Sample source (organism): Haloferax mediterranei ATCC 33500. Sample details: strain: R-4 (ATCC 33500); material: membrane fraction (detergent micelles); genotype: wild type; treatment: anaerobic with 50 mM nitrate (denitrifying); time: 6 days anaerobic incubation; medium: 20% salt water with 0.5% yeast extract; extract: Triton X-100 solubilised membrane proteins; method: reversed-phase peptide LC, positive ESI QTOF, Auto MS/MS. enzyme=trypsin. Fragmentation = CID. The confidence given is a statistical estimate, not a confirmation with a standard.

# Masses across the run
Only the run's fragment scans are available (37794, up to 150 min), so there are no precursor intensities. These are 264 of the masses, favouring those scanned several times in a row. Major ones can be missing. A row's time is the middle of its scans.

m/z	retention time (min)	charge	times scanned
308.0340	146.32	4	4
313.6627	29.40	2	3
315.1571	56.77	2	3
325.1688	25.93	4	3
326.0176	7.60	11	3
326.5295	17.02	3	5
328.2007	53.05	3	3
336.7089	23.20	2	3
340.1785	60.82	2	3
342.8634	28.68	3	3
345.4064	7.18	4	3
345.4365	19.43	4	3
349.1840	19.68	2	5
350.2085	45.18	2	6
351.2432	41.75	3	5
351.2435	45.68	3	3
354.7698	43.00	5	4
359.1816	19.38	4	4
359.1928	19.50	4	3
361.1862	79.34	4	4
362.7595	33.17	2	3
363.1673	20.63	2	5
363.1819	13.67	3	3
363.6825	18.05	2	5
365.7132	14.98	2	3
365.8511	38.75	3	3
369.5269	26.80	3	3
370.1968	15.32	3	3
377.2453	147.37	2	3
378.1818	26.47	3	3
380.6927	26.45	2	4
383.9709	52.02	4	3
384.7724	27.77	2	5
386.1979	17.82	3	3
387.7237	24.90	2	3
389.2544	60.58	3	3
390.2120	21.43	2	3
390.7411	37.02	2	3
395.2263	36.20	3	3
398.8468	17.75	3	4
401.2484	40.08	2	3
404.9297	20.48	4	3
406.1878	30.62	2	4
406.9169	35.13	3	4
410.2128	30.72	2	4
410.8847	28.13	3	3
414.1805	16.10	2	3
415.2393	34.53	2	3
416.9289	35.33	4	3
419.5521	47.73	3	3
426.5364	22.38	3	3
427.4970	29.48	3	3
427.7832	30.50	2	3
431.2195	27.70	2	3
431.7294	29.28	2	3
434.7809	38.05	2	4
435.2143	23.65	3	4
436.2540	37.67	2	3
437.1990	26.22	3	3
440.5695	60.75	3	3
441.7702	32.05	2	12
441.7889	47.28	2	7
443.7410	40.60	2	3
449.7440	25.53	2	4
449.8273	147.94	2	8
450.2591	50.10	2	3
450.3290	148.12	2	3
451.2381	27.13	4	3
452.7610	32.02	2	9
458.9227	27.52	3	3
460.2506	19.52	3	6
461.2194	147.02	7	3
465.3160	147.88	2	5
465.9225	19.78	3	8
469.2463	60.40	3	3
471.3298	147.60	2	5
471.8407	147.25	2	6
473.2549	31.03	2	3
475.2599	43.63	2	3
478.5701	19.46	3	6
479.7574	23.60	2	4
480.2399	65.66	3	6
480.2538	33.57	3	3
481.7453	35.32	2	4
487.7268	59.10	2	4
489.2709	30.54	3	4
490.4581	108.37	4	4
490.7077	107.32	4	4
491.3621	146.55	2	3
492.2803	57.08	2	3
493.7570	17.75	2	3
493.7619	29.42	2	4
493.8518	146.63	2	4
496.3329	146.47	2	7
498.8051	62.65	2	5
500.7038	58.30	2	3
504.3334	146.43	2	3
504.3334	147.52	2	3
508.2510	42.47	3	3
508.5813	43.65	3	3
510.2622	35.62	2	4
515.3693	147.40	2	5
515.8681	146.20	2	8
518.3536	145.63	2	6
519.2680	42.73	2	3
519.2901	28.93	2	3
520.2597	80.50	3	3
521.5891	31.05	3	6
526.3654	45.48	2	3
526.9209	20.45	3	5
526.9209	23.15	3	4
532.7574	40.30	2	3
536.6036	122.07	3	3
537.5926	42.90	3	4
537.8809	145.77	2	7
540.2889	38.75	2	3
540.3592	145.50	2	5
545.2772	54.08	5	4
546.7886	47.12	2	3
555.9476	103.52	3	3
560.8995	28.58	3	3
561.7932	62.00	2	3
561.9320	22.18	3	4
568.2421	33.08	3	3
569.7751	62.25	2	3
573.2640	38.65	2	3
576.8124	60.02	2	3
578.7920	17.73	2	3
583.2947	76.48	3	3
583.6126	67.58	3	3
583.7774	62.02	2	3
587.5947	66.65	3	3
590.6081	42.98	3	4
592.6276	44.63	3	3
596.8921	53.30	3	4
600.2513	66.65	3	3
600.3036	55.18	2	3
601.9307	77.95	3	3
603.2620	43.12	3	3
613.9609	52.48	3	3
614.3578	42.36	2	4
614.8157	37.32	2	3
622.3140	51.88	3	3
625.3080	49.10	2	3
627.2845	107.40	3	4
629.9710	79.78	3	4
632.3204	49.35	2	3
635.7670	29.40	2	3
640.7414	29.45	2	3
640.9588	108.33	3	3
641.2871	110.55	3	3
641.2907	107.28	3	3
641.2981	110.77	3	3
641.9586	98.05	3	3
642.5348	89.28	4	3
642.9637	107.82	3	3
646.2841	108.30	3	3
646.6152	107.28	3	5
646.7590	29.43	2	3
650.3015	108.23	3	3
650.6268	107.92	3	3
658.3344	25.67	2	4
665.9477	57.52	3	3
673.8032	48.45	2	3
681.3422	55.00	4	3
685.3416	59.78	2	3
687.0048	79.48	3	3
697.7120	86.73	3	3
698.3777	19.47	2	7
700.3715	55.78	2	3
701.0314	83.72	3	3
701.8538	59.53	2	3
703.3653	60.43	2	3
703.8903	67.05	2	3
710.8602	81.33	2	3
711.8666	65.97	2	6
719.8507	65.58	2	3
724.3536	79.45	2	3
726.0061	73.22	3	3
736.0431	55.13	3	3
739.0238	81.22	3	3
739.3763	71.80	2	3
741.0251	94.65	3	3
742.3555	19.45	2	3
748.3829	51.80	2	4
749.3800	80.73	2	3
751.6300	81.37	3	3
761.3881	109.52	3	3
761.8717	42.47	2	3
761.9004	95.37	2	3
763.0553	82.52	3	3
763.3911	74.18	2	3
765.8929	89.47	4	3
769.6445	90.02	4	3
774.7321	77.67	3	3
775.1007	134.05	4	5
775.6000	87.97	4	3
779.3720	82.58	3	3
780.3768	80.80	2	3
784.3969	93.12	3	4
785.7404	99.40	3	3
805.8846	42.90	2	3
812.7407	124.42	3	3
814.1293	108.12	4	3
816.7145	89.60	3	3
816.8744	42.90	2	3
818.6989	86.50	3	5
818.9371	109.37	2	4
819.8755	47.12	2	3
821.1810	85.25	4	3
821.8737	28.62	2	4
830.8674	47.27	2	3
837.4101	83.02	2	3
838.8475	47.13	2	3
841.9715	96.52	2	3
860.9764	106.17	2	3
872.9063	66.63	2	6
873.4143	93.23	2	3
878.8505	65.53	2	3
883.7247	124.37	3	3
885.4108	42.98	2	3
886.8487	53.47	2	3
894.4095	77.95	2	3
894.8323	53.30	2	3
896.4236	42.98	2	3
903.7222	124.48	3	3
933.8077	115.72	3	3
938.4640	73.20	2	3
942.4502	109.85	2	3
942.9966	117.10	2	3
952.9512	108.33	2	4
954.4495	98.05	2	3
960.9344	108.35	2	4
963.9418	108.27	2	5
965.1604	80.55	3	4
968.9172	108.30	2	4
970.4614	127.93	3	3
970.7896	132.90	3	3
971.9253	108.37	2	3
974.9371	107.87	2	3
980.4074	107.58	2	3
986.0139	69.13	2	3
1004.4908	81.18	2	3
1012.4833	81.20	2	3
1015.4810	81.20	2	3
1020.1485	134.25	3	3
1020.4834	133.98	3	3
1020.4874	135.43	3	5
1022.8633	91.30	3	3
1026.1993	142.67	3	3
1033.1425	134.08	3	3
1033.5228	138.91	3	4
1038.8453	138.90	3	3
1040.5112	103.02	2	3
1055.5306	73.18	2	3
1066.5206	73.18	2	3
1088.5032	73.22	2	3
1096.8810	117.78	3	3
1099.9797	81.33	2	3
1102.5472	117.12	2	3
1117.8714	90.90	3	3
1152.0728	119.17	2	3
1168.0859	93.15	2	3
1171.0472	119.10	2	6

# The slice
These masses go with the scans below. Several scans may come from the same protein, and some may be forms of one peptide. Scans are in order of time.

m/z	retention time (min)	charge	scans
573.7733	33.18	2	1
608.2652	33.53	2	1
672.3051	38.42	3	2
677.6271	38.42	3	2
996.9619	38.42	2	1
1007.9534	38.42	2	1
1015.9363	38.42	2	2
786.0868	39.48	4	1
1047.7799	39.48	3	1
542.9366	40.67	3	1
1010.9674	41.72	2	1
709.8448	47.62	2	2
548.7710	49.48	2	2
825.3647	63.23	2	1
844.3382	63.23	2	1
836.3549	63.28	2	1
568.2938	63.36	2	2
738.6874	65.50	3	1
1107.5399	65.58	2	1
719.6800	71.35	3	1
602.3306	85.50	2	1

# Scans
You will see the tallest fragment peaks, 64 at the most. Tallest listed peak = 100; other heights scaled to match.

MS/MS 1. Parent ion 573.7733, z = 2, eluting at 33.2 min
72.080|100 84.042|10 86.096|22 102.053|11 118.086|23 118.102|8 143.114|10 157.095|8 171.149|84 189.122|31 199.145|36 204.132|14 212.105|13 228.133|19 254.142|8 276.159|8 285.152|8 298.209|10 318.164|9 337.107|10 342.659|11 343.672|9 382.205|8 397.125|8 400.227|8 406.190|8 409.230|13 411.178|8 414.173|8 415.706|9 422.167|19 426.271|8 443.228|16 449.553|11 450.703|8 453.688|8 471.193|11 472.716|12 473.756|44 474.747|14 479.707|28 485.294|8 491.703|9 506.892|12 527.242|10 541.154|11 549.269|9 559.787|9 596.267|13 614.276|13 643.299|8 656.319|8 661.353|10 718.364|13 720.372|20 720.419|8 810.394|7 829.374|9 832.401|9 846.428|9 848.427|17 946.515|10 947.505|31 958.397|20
Peptide: NPDSLSSQEAV [almost certain, 99%]
Source protein: High potential iron-sulfur proteins family profile domain-containing protein (HFX_6278, I3RAZ0)
Peaks accounted for: 72.080 (immonium V) | 86.096 (immonium L/I) | 102.053 (immonium E) | 118.086 (y(1)+) | 189.122 (y(2)+) | 212.105 (b(2)+) | 318.164 (y(3)+) | 527.242 (b(5)+) | 596.267 (b(6)-H2O+) | 614.276 (b(6)+) | 829.374 (b(8)+) | 958.397 (b(9)+)

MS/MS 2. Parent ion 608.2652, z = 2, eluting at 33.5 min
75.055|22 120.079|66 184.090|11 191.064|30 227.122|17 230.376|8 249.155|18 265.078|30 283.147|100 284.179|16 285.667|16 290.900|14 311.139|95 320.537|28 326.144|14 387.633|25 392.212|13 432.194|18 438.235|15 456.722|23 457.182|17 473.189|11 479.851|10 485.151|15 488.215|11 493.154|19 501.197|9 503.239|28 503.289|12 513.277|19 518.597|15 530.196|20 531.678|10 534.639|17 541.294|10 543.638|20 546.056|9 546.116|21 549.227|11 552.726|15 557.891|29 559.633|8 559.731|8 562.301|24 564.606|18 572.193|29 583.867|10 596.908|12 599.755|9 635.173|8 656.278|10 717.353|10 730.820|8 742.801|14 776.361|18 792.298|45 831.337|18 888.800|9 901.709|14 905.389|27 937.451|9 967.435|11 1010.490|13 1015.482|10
Peptide: FYIEDKNDDG [about even, 45%] / other [about even, 55%]
Source protein: High potential iron-sulfur proteins family profile domain-containing protein (HFX_6278, I3RAZ0), if the peptide is right
Peaks accounted for: 120.079 (immonium F) | 191.064 (y(2)+) | 283.147 (a(2)+) | 311.139 (b(2)+) | 599.755 (precursor-NH3++) | 792.298 (y(7)+) | 905.389 (y(8)+)

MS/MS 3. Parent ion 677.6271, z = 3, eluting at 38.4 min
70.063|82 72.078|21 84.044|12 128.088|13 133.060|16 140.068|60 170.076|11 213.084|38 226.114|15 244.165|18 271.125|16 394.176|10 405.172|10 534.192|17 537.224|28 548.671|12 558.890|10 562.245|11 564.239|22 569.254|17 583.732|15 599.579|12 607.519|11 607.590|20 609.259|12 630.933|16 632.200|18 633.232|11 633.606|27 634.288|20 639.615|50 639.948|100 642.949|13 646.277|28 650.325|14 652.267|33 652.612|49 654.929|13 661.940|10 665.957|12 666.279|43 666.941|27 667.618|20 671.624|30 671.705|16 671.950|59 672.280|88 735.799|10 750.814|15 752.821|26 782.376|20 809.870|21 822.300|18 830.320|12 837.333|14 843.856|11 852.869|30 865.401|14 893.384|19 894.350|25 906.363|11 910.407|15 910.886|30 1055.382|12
Peptide: no reliable match

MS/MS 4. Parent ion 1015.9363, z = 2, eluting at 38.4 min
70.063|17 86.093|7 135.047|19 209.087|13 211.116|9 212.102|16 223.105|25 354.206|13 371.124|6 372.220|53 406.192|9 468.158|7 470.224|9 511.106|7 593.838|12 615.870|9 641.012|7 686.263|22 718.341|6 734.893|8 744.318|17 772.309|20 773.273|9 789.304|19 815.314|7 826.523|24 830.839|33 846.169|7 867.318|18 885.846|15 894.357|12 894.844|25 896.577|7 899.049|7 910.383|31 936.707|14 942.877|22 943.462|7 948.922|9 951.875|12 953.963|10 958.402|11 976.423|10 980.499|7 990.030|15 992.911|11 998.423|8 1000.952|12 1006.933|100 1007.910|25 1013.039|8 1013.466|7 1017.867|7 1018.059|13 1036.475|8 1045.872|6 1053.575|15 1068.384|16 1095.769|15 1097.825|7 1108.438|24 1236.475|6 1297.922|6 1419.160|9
Peptide: unidentified

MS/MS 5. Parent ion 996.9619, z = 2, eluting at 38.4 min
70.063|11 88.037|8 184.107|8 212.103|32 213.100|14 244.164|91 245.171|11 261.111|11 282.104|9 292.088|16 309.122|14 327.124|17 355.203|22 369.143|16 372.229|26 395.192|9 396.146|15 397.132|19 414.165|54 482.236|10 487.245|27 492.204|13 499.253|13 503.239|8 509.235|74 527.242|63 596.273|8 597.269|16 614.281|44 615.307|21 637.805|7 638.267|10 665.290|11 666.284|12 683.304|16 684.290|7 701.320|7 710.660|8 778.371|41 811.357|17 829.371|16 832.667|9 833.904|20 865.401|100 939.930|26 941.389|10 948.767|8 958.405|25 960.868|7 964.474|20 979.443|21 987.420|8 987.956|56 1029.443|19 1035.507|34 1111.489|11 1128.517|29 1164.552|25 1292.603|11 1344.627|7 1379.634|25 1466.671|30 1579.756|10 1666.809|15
Compared with scan 1, this peptide measures about 846.38 Da heavier. Recurring here: scan 1's b(2)+, b(5)+, b(6)+, b(8)+ and b(9)+. Moved by the same mass: scan 1's y(1)+ to 964.474 (y(8)+ here), y(2)+ to 1035.507 (y(9)+ here), y(3)+ to 1164.552 (y(10)+ here).
Peptide: NPDSLSSQEAVSYQDQPK [almost certain, 99%]
Source protein: High potential iron-sulfur proteins family profile domain-containing protein (HFX_6278, I3RAZ0)
Peaks accounted for: 70.063 (immonium P) | 184.107 (a(2)+) | 212.103 (b(2)+) | 244.164 (y(2)+) | 309.122 (b(3)-H2O+) | 327.124 (b(3)+) | 355.203 (y(3)-NH3+) | 372.229 (y(3)+) | 396.146 (b(4)-H2O+) | 397.132 (b(4)-NH3+) | 414.165 (b(4)+) | 487.245 (y(4)+) | 499.253 (a(5)+) | 509.235 (b(5)-H2O+) | 527.242 (b(5)+) | 596.273 (b(6)-H2O+) | 614.281 (b(6)+) | 615.307 (y(5)+) | 637.805 (y(11)-H2O++) | 683.304 (b(7)-H2O+) | 684.290 (b(7)-NH3+) | 701.320 (b(7)+) | 778.371 (y(6)+) | 811.357 (b(8)-H2O+) | 829.371 (b(8)+) | 833.904 (y(15)++) | 865.401 (y(7)+) | 939.930 (y(17)++) | 941.389 (b(9)-NH3+) | 958.405 (b(9)+) | 964.474 (y(8)+) | 987.956 (precursor-H2O++) | 1029.443 (b(10)+) | 1035.507 (y(9)+) | 1111.489 (b(11)-NH3+) | 1128.517 (b(11)+) | 1164.552 (y(10)+) | 1292.603 (y(11)+) | 1379.634 (y(12)+) | 1466.671 (y(13)+) | 1579.756 (y(14)+) | 1666.809 (y(15)+)

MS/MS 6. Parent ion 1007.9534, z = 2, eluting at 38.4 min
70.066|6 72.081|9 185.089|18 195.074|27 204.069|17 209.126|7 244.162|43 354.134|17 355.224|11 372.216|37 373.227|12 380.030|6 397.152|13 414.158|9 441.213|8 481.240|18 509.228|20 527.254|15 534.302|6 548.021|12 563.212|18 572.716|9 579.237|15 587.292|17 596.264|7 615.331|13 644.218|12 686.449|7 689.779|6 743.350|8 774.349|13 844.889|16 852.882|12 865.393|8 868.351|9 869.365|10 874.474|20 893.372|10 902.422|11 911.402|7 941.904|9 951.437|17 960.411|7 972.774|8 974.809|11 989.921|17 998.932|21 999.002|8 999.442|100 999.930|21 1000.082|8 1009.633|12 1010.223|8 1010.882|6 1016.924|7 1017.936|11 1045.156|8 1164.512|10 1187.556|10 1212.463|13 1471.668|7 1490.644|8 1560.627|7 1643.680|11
Peptide: NPDSLSSQEAVSYQDQPK and a sodium ion in place of a proton (+21.982 Da), position not fixed by the fragments [about even, 40%] / other [about even, 60%]
Source protein: High potential iron-sulfur proteins family profile domain-containing protein (HFX_6278, I3RAZ0), if the peptide is right
Peaks accounted for: 70.066 (immonium P) | 72.081 (immonium V) | 195.074 (b(2)-NH3+) | 244.162 (y(2)+) | 372.216 (y(3)+) | 414.158 (b(4)+) | 509.228 (b(5)-H2O+) | 527.254 (b(5)+) | 596.264 (b(6)-H2O+) | 844.889 (y(15)++) | 865.393 (y(7)+) | 941.904 (y(17)-H2O++) | 998.932 (precursor-H2O++) | 999.442 (precursor-NH3++) | 1643.680 (b(15)+)

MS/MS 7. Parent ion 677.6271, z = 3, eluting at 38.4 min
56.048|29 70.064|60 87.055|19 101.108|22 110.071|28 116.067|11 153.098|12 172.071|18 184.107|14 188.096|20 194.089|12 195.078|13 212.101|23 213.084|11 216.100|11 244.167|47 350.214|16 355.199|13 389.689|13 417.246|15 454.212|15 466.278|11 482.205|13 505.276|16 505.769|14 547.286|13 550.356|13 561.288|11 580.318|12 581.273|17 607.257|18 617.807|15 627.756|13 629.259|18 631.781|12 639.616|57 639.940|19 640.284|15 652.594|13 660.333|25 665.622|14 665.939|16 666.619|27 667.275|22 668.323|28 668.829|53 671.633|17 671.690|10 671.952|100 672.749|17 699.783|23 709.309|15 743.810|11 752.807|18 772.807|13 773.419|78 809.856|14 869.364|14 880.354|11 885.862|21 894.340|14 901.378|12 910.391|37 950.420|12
Peptide: unknown

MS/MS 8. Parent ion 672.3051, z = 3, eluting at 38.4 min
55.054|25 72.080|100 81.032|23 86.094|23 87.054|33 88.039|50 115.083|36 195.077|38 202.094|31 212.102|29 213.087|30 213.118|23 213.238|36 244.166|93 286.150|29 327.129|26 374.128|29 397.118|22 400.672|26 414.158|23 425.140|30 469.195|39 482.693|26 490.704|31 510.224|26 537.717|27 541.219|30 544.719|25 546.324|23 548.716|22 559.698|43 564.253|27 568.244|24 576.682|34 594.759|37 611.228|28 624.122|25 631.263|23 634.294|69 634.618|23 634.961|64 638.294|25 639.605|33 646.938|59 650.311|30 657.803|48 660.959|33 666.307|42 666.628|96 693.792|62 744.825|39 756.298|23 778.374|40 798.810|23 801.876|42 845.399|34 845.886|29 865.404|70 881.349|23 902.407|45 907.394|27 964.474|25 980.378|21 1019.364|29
Relative to scan 5, the neutral mass is about 21.98 Da heavier. The peaks in common include scan 5's b(2)+, b(3)+, b(4)+, y(2)+, y(6)+, y(7)+ and y(8)+. Moved by the same mass: scan 5's b(9)+ to 980.378.
Peptide: NPDSLSSQEAVSYQDQPK, carrying a sodium ion in place of a proton (+21.982 Da) at an undetermined site [highly likely, 90%]
Source protein: High potential iron-sulfur proteins family profile domain-containing protein (HFX_6278, I3RAZ0)
Peaks accounted for: 72.080 (immonium V) | 86.094 (immonium L/I) | 87.054 (a(1)+) | 88.039 (immonium D) | 195.077 (b(2)-NH3+) | 212.102 (b(2)+) | 244.166 (y(2)+) | 327.129 (b(3)+) | 414.158 (b(4)+) | 510.224 (b(5)-NH3+) | 657.803 (y(11)++) | 666.307 (precursor-H2O+++) | 666.628 (precursor-NH3+++) | 744.825 (y(13)++) | 778.374 (y(6)+) | 865.404 (y(7)+) | 902.407 (y(16)++) | 964.474 (y(8)+) | 980.378 (b(9)+)

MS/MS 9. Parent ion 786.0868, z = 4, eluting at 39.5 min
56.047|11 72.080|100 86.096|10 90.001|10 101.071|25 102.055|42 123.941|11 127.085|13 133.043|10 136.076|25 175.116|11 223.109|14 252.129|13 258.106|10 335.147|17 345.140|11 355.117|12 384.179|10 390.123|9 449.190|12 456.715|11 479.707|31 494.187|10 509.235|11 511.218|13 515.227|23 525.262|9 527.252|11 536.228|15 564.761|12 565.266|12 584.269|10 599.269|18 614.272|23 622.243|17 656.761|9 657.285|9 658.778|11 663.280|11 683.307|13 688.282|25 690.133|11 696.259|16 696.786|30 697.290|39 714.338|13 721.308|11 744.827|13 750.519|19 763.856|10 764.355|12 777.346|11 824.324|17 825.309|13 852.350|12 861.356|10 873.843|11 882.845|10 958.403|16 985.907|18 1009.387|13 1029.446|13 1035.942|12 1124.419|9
Against scan 5, the neutral mass is about 1148.41 Da heavier. The peaks in common include scan 5's b(5)+, b(6)+, b(9)+ and b(10)+.
Peptide: NPDSLSSQEAVSYQDQPK(carb)DGQQC(cam)SNC(cam)R [highly likely, 90%]
Source protein: High potential iron-sulfur proteins family profile domain-containing protein (HFX_6278, I3RAZ0)
Peaks accounted for: 72.080 (immonium V) | 86.096 (immonium L/I) | 101.071 (immonium Q) | 102.055 (immonium E) | 133.043 (immonium C(cam)) | 136.076 (immonium Y) | 175.116 (y(1)+) | 335.147 (y(2)+) | 345.140 (int(SQE)) | 449.190 (y(3)+) | 494.187 (int(SYQD)) | 509.235 (b(5)-H2O+) | 527.252 (b(5)+) | 536.228 (y(4)+) | 614.272 (b(6)+) | 683.307 (b(7)-H2O+) | 688.282 (y(11)-NH3++) | 696.259 (y(5)+) | 696.786 (y(11)++) | 697.290 (y(11)++ isotope) | 824.324 (y(6)+) | 873.843 (y(14)-NH3++) | 958.403 (b(9)+) | 1009.387 (y(8)+) | 1029.446 (b(10)+) | 1124.419 (y(9)+)

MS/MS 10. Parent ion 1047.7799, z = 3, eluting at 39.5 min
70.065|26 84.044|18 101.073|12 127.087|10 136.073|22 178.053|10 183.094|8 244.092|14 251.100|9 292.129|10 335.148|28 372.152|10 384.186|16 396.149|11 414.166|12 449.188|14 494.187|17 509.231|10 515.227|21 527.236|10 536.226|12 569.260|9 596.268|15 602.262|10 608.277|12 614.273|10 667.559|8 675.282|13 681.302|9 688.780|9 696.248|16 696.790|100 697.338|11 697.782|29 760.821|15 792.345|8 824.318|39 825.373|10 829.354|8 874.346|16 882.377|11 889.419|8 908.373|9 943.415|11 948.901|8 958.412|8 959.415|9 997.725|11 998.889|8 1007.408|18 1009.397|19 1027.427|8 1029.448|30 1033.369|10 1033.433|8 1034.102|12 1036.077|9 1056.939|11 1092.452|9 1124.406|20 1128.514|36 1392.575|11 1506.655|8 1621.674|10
The same neutral mass as scan 9, in a different charge state and at about the same time. Recurring here: that scan's y(2)+, y(3)+, y(4)+, y(5)+, y(6)+, y(8)+, y(9)+ and y(11)++.
Peptide: NPDSLSSQEAVSYQDQPK(carb)DGQQC(cam)SNC(cam)R [highly likely, 90%]
Source protein: High potential iron-sulfur proteins family profile domain-containing protein (HFX_6278, I3RAZ0)
Peaks accounted for: 70.065 (immonium P) | 84.044 (immonium E-H2O) | 136.073 (immonium Y) | 244.092 (int(QD)) | 251.100 (int(SY)) | 292.129 (int(YQ)) | 335.148 (y(2)+) | 372.152 (int(QDQ)) | 384.186 (int(PK(carb)D)) | 396.149 (b(4)-H2O+) | 414.166 (b(4)+) | 449.188 (y(3)+) | 494.187 (int(SYQD)) | 509.231 (b(5)-H2O+) | 527.236 (b(5)+) | 536.226 (y(4)+) | 596.268 (b(6)-H2O+) | 614.273 (b(6)+) | 696.248 (y(5)+) | 696.790 (y(11)++) | 760.821 (y(12)++) | 824.318 (y(6)+) | 829.354 (b(8)+) | 882.377 (y(14)++) | 958.412 (b(9)+) | 959.415 (b(9)+ isotope) | 998.889 (y(16)-NH3++) | 1007.408 (y(16)++) | 1009.397 (y(8)+) | 1029.448 (b(10)+) | 1056.939 (y(17)++) | 1092.452 (y(18)++) | 1124.406 (y(9)+) | 1128.514 (b(11)+) | 1392.575 (y(11)+) | 1506.655 (b(14)+) | 1621.674 (b(15)+)

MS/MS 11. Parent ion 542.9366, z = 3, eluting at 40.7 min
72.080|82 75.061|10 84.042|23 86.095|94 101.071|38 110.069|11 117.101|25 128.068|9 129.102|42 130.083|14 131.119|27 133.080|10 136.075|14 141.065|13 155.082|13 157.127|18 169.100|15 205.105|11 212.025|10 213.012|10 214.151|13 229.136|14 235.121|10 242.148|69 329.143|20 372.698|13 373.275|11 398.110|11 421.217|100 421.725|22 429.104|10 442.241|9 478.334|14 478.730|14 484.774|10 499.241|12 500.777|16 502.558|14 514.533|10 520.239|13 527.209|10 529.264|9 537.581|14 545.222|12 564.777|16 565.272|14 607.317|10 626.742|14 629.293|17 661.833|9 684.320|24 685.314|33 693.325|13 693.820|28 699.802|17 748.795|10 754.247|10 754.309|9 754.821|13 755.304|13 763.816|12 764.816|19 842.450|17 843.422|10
Peptide: LQQEATDPHFDVAR [almost certain, 99%]
Source protein: Small CPxCG-related zinc finger protein (HFX_0306, I3R1D5)
Peaks accounted for: 72.080 (immonium V) | 86.095 (immonium L/I) | 101.071 (immonium Q) | 110.069 (immonium H) | 214.151 (a(2)+) | 242.148 (b(2)+) | 329.143 (int(QEA)) | 372.698 (y(6)++) | 421.217 (y(7)++) | 442.241 (y(4)-H2O+) | 478.730 (y(8)++) | 529.264 (y(9)++) | 564.777 (y(10)++) | 607.317 (y(5)+) | 629.293 (y(11)++) | 684.320 (y(12)-H2O++) | 693.325 (y(12)++)

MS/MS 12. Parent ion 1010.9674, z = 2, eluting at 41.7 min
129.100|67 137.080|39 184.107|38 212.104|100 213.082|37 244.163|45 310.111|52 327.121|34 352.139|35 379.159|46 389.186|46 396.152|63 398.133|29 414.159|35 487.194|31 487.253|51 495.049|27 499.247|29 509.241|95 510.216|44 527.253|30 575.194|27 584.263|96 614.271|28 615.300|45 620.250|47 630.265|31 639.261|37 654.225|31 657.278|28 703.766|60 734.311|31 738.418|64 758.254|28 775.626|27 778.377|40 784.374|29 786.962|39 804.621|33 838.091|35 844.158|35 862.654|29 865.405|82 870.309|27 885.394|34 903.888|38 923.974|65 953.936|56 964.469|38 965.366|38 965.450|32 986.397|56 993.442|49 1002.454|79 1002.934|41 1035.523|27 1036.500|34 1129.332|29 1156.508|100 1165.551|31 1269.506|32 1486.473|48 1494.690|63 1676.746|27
Against scan 5, this peptide measures about 28.01 Da heavier. Recurring here: that scan's b(6)+, y(2)+, y(4)+, y(5)+, y(6)+, y(7)+, y(8)+ and y(9)+. Moved by the same mass, divided by the ion's charge: that scan's b(9)+ to 986.397, b(11)+ to 1156.508, y(13)+ to 1494.690, y(17)++ to 953.936.
Peptide: NPDSLSS(fo)QEAVSYQDQPK [more likely than not, 65%] / NPDSLS(fo)SQEAVSYQDQPK [less likely, 20%] / other [less likely, 15%]
The site of the modification is ambiguous.
Source protein: High potential iron-sulfur proteins family profile domain-containing protein (HFX_6278, I3RAZ0)
Peaks accounted for (first sequence): 129.100 (y(1)-H2O+) | 184.107 (a(2)+) | 212.104 (b(2)+) | 244.163 (y(2)+) | 379.159 (int(SYQ)) | 396.152 (b(4)-H2O+) | 414.159 (b(4)+) | 487.253 (y(4)+) | 499.247 (a(5)+) | 509.241 (b(5)-H2O+) | 510.216 (b(5)-NH3+) | 527.253 (b(5)+) | 614.271 (b(6)+) | 615.300 (y(5)+) | 778.377 (y(6)+) | 865.405 (y(7)+) | 953.936 (y(17)++) | 964.469 (y(8)+) | 986.397 (b(9)+) | 1002.454 (precursor-NH3++) | 1035.523 (y(9)+) | 1156.508 (b(11)+) | 1494.690 (y(13)+) | 1676.746 (y(15)-H2O+)

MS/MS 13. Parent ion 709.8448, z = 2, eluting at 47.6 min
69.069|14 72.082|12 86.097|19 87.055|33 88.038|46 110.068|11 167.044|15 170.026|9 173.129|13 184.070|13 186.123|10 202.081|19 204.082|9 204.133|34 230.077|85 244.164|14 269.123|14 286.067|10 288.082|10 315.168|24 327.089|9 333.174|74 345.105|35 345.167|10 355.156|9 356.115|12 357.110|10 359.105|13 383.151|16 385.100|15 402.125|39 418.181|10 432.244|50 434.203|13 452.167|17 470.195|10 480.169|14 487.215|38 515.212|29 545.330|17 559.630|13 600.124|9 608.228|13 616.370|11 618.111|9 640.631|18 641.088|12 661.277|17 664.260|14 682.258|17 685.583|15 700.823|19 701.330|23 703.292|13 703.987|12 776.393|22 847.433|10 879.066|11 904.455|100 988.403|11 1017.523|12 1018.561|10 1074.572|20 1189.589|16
Peptide: NDDGLGAC(cam)AIVEGK [highly likely, 90%]
Source protein: High potential iron-sulfur proteins family profile domain-containing protein (HFX_6278, I3RAZ0)
Peaks accounted for: 72.082 (immonium V) | 86.097 (immonium L/I) | 87.055 (a(1)+) | 88.038 (immonium D) | 186.123 (y(2)-H2O+) | 202.081 (a(2)+) | 204.133 (y(2)+) | 230.077 (b(2)+) | 288.082 (int(DDG)) | 315.168 (y(3)-H2O+) | 327.089 (b(3)-H2O+) | 333.174 (y(3)+) | 345.105 (b(3)+) | 385.100 (b(4)-NH3+) | 402.125 (b(4)+) | 432.244 (y(4)+) | 487.215 (a(5)+) | 515.212 (b(5)+) | 545.330 (y(5)+) | 616.370 (y(6)+) | 700.823 (precursor-H2O++) | 701.330 (precursor-NH3++) | 776.393 (y(7)+) | 847.433 (y(8)+) | 904.455 (y(9)+) | 1017.523 (y(10)+) | 1074.572 (y(11)+) | 1189.589 (y(12)+)

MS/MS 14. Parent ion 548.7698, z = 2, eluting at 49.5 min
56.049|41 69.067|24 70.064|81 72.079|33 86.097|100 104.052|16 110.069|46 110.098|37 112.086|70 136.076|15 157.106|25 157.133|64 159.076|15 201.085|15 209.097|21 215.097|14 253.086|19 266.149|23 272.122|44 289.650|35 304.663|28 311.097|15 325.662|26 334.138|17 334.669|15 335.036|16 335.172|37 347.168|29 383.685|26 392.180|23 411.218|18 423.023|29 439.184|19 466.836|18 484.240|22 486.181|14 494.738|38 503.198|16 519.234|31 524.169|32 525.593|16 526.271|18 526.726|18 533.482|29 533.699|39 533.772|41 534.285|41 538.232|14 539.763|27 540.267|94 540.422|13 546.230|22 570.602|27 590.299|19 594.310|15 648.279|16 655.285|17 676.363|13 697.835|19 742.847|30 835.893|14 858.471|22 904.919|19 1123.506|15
Peptide: unidentified

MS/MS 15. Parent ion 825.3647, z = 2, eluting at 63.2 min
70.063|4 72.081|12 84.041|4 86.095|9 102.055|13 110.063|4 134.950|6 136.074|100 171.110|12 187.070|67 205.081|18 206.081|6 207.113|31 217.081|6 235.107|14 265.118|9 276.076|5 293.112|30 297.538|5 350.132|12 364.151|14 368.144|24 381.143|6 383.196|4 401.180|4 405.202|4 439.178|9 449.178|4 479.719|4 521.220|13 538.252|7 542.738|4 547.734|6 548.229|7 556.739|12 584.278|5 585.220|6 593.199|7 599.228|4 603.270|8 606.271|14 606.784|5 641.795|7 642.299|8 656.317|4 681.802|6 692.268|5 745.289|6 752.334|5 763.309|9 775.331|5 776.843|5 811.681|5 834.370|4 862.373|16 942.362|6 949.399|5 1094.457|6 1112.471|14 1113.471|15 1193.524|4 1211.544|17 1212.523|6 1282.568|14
Peptide: VAPDGYC(cam)VSYVAYEG [almost certain, 99%]
Source protein: High potential iron-sulfur proteins family profile domain-containing protein (HFX_6278, I3RAZ0)
Peaks accounted for: 70.063 (immonium P) | 72.081 (immonium V) | 102.055 (immonium E) | 136.074 (immonium Y) | 171.110 (b(2)+) | 187.070 (y(2)-H2O+) | 205.081 (y(2)+) | 207.113 (int(AY-CO)) | 235.107 (int(AY)) | 265.118 (int(YE-CO)) | 293.112 (int(YE)) | 350.132 (y(3)-H2O+) | 364.151 (int(AYE)) | 368.144 (y(3)+) | 383.196 (b(4)+) | 439.178 (y(4)+) | 538.252 (y(5)+) | 593.199 (int(PDGYC(cam))) | 603.270 (b(6)+) | 692.268 (int(PDGYC(cam)V)) | 745.289 (b(7)-H2O+) | 763.309 (b(7)+) | 862.373 (b(8)+) | 949.399 (b(9)+) | 1094.457 (b(10)-H2O+) | 1112.471 (b(10)+) | 1113.471 (b(10)+ isotope) | 1193.524 (b(11)-H2O+) | 1211.544 (b(11)+) | 1282.568 (b(12)+)

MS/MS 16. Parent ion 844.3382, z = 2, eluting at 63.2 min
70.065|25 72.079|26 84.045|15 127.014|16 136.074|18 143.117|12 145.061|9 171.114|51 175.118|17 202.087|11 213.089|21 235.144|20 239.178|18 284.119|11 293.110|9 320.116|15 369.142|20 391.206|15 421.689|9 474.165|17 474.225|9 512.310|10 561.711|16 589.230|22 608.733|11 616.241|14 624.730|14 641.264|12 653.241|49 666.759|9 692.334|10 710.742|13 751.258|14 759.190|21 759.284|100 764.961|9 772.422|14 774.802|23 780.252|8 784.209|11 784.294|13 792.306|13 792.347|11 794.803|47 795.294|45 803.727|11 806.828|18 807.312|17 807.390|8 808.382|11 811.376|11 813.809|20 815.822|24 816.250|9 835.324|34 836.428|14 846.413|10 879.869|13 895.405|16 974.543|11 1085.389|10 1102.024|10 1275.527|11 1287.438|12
Peptide: VAPDGYC(cam)VSYVAYEG with a calcium ion in place of two protons (+37.947 Da) (unlocalised) [about even, 40%] / other [about even, 60%]
Source protein: High potential iron-sulfur proteins family profile domain-containing protein (HFX_6278, I3RAZ0), if the peptide is right
Peaks accounted for: 70.065 (immonium P) | 72.079 (immonium V) | 136.074 (immonium Y) | 143.117 (a(2)+) | 171.114 (b(2)+) | 835.324 (precursor-H2O++) | 1085.389 (y(9)+)

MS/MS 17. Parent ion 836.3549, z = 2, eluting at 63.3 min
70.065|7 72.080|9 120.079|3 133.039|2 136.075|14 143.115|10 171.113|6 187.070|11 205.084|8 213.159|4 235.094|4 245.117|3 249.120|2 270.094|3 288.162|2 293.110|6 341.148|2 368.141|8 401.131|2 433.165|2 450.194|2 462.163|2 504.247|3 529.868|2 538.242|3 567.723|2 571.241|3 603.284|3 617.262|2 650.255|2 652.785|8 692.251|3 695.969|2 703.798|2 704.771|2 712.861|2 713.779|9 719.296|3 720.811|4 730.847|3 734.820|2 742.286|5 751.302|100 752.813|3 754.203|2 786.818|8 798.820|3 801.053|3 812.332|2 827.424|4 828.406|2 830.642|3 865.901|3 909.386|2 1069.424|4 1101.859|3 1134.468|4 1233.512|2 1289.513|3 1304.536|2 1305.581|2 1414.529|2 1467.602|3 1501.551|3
Peptide: no reliable match

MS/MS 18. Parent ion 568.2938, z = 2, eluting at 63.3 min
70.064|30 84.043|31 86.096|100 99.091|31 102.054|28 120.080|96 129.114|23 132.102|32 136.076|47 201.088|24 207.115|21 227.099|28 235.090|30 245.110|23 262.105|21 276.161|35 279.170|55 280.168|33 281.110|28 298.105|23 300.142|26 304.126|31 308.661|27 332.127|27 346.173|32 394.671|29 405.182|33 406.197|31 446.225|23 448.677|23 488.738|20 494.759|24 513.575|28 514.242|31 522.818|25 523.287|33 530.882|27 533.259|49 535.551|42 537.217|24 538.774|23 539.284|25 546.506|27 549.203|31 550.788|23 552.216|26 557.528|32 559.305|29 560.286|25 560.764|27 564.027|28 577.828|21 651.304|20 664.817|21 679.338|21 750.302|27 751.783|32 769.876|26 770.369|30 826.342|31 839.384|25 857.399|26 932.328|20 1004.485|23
Peptide: RQEQLDSFL [highly likely, 90%]
Source protein: Small CPxCG-related zinc finger protein (HFX_0306, I3R1D5)
Peaks accounted for: 84.043 (immonium E-H2O) | 86.096 (immonium L/I) | 102.054 (immonium E) | 120.080 (immonium F) | 129.114 (a(1)+) | 132.102 (y(1)+) | 279.170 (y(2)+) | 770.369 (b(6)+) | 839.384 (b(7)-H2O+) | 857.399 (b(7)+) | 1004.485 (b(8)+)

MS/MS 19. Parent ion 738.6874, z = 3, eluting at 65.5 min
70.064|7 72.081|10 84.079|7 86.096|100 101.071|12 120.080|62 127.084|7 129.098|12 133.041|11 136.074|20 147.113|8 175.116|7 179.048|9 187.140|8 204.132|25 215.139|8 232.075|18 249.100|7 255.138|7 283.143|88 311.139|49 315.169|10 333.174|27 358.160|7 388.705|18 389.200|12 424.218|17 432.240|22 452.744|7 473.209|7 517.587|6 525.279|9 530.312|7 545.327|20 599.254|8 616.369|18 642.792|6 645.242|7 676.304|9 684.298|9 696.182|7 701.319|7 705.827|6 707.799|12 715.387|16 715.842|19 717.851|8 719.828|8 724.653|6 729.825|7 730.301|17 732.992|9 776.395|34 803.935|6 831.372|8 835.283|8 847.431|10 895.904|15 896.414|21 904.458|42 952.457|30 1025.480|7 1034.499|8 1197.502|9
Compared with scan 13, this peptide measures about 795.37 Da heavier. The peaks in common include scan 13's y(2)+, y(3)+, y(4)+, y(5)+, y(6)+, y(7)+, y(8)+ and y(9)+. Moved by the same mass: that scan's b(4)+ to 1197.502 (b(10)+ here).
Peptide: FYIEDKNDDGLGAC(cam)AIVEGK [almost certain, 99%]
Source protein: High potential iron-sulfur proteins family profile domain-containing protein (HFX_6278, I3RAZ0)
Peaks accounted for: 72.081 (immonium V) | 86.096 (immonium L/I) | 120.080 (immonium F) | 133.041 (immonium C(cam)) | 136.074 (immonium Y) | 147.113 (y(1)+) | 204.132 (y(2)+) | 232.075 (int(AC(cam))) | 283.143 (a(2)+) | 311.139 (b(2)+) | 315.169 (y(3)-H2O+) | 333.174 (y(3)+) | 358.160 (int(IED)) | 388.705 (y(7)++) | 424.218 (b(3)+) | 432.240 (y(4)+) | 545.327 (y(5)+) | 599.254 (b(10)++) | 616.369 (y(6)+) | 684.298 (b(12)++) | 701.319 (y(14)-NH3++) | 719.828 (b(13)++) | 776.395 (y(7)+) | 847.431 (y(8)+) | 895.904 (y(17)++) | 904.458 (y(9)+) | 952.457 (y(18)++) | 1025.480 (b(19)-H2O++) | 1197.502 (b(10)+)

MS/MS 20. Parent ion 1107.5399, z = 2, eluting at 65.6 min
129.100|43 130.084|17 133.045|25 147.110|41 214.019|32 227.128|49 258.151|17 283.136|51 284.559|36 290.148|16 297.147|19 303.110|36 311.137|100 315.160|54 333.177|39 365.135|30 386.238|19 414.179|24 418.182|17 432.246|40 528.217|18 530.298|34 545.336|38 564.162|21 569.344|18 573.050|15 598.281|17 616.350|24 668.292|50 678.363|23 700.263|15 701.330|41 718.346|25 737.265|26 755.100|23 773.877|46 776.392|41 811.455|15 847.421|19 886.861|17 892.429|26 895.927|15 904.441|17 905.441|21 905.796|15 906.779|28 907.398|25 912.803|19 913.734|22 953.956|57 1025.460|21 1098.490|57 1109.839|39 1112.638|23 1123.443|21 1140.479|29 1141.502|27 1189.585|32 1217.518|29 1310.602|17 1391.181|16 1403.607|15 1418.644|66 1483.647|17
The same neutral mass as scan 19, in a different charge state and at about the same time. The peaks in common include that scan's b(2)+, y(1)+, y(3)+, y(4)+, y(5)+, y(7)+, y(8)+ and y(9)+.
Peptide: FYIEDKNDDGLGAC(cam)AIVEGK [highly likely, 90%]
Source protein: High potential iron-sulfur proteins family profile domain-containing protein (HFX_6278, I3RAZ0)
Peaks accounted for: 130.084 (y(1)-NH3+) | 147.110 (y(1)+) | 303.110 (int(AC(cam)A)) | 311.137 (b(2)+) | 315.160 (y(3)-H2O+) | 333.177 (y(3)+) | 432.246 (y(4)+) | 545.336 (y(5)+) | 668.292 (b(5)+) | 701.330 (y(14)-NH3++) | 773.877 (y(15)++) | 776.392 (y(7)+) | 847.421 (y(8)+) | 892.429 (b(7)-H2O+) | 895.927 (y(17)++) | 904.441 (y(9)+) | 1025.460 (b(8)+) | 1123.443 (b(9)-NH3+) | 1140.479 (b(9)+) | 1189.585 (y(12)+) | 1310.602 (b(11)+) | 1418.644 (y(14)+)

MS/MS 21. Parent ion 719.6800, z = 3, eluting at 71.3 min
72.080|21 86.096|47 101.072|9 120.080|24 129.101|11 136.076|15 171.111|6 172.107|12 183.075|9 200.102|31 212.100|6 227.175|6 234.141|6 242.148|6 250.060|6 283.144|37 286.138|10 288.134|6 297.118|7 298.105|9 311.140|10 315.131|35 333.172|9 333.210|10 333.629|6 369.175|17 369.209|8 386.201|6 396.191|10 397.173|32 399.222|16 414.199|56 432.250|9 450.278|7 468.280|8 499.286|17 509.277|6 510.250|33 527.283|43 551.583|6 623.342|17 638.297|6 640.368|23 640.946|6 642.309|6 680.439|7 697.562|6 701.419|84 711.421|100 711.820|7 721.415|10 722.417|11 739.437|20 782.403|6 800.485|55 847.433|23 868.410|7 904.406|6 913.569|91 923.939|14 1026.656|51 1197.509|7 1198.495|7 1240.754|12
Relative to scan 19, this peptide measures about 57.02 Da lighter. Recurring here: scan 19's b(2)+, b(10)+, y(3)+ and y(4)+. Shifted by that mass, divided by the ion's charge: scan 19's y(9)+ to 847.433, y(18)++ to 923.939.
Peptide: FYIEDKNDDGLGACAIVEGK [about even, 55%] / other [about even, 45%]
Source protein: High potential iron-sulfur proteins family profile domain-containing protein (HFX_6278, I3RAZ0), if the peptide is right
Peaks accounted for: 72.080 (immonium V) | 86.096 (immonium L/I) | 120.080 (immonium F) | 129.101 (y(1)-H2O+) | 136.076 (immonium Y) | 283.144 (a(2)+) | 311.140 (b(2)+) | 333.172 (y(3)+) | 432.250 (y(4)+) | 509.277 (y(11)++) | 847.433 (y(9)+) | 904.406 (b(17)-NH3++) | 923.939 (y(18)++) | 1197.509 (b(10)+)

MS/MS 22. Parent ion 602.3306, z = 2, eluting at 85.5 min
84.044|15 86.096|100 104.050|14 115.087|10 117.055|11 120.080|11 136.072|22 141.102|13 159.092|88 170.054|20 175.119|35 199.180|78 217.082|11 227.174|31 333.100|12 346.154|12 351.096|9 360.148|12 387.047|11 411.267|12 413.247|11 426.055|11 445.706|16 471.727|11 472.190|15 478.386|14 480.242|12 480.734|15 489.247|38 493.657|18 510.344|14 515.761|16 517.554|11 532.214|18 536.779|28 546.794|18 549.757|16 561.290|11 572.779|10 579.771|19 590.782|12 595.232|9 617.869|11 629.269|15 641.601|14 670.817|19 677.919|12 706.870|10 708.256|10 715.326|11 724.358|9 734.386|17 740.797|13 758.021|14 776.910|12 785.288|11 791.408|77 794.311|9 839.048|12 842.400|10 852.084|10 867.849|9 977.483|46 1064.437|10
Peptide: ILWGTMDVLR [highly likely, 90%]
Source protein: Chemotaxis protein (htr14, I3R1L2)
Peaks accounted for: 86.096 (immonium L/I) | 104.050 (immonium M) | 159.092 (immonium W) | 175.119 (y(1)+) | 199.180 (a(2)+) | 227.174 (b(2)+) | 480.242 (y(8)-H2O++) | 480.734 (y(8)-NH3++) | 489.247 (y(8)++) | 536.779 (y(9)-H2O++) | 734.386 (y(6)+) | 791.408 (y(7)+) | 977.483 (y(8)+)

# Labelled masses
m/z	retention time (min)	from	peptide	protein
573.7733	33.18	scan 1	NPDSLSSQEAV	High potential iron-sulfur proteins family profile domain-containing protein (I3RAZ0)
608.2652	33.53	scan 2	FYIEDKNDDG (only a guess)	High potential iron-sulfur proteins family profile domain-containing protein (I3RAZ0), if the peptide is right
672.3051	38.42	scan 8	NPDSLSSQEAVSYQDQPK with a sodium ion in place of a proton (+21.982 Da); the site is not settled	High potential iron-sulfur proteins family profile domain-containing protein (I3RAZ0)
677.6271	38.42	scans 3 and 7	no label	-
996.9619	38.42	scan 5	NPDSLSSQEAVSYQDQPK	High potential iron-sulfur proteins family profile domain-containing protein (I3RAZ0)
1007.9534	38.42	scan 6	NPDSLSSQEAVSYQDQPK + a sodium ion in place of a proton (+21.982 Da) (site open) (only a guess)	High potential iron-sulfur proteins family profile domain-containing protein (I3RAZ0), if the peptide is right
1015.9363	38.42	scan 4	no label	-
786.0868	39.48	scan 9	NPDSLSSQEAVSYQDQPK(carb)DGQQC(cam)SNC(cam)R	High potential iron-sulfur proteins family profile domain-containing protein (I3RAZ0)
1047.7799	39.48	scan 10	NPDSLSSQEAVSYQDQPK(carb)DGQQC(cam)SNC(cam)R	High potential iron-sulfur proteins family profile domain-containing protein (I3RAZ0)
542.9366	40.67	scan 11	LQQEATDPHFDVAR	Small CPxCG-related zinc finger protein (I3R1D5)
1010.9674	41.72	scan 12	NPDSLSS(fo)QEAVSYQDQPK (site uncertain)	High potential iron-sulfur proteins family profile domain-containing protein (I3RAZ0)
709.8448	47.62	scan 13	NDDGLGAC(cam)AIVEGK	High potential iron-sulfur proteins family profile domain-containing protein (I3RAZ0)
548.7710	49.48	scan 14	no label	-
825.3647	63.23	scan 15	VAPDGYC(cam)VSYVAYEG	High potential iron-sulfur proteins family profile domain-containing protein (I3RAZ0)
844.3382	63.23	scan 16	VAPDGYC(cam)VSYVAYEG, carrying a calcium ion in place of two protons (+37.947 Da) at an undetermined site (only a guess)	High potential iron-sulfur proteins family profile domain-containing protein (I3RAZ0), if the peptide is right
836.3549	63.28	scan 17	no label	-
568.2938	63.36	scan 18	RQEQLDSFL	Small CPxCG-related zinc finger protein (I3R1D5)
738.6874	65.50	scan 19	FYIEDKNDDGLGAC(cam)AIVEGK	High potential iron-sulfur proteins family profile domain-containing protein (I3RAZ0)
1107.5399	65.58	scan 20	FYIEDKNDDGLGAC(cam)AIVEGK	High potential iron-sulfur proteins family profile domain-containing protein (I3RAZ0)
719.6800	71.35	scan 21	FYIEDKNDDGLGACAIVEGK (uncertain)	High potential iron-sulfur proteins family profile domain-containing protein (I3RAZ0), if the peptide is right
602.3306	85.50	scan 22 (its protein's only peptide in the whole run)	ILWGTMDVLR	htr14 (rests on one peptide)

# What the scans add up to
- Scans 1, 5, 8, 9, 10, 12, 13, 15, 19 and 20: 6 peptides of High potential iron-sulfur proteins family profile domain-containing protein (HFX_6278, I3RAZ0). These scans cover residues 66-127 of its 127 residues. Scans 2, 6, 16 and 21 may belong here too.
- Scans 11 and 18: 2 peptides of Small CPxCG-related zinc finger protein (HFX_0306, I3R1D5). These scans cover residues 105-127 of its 127 residues.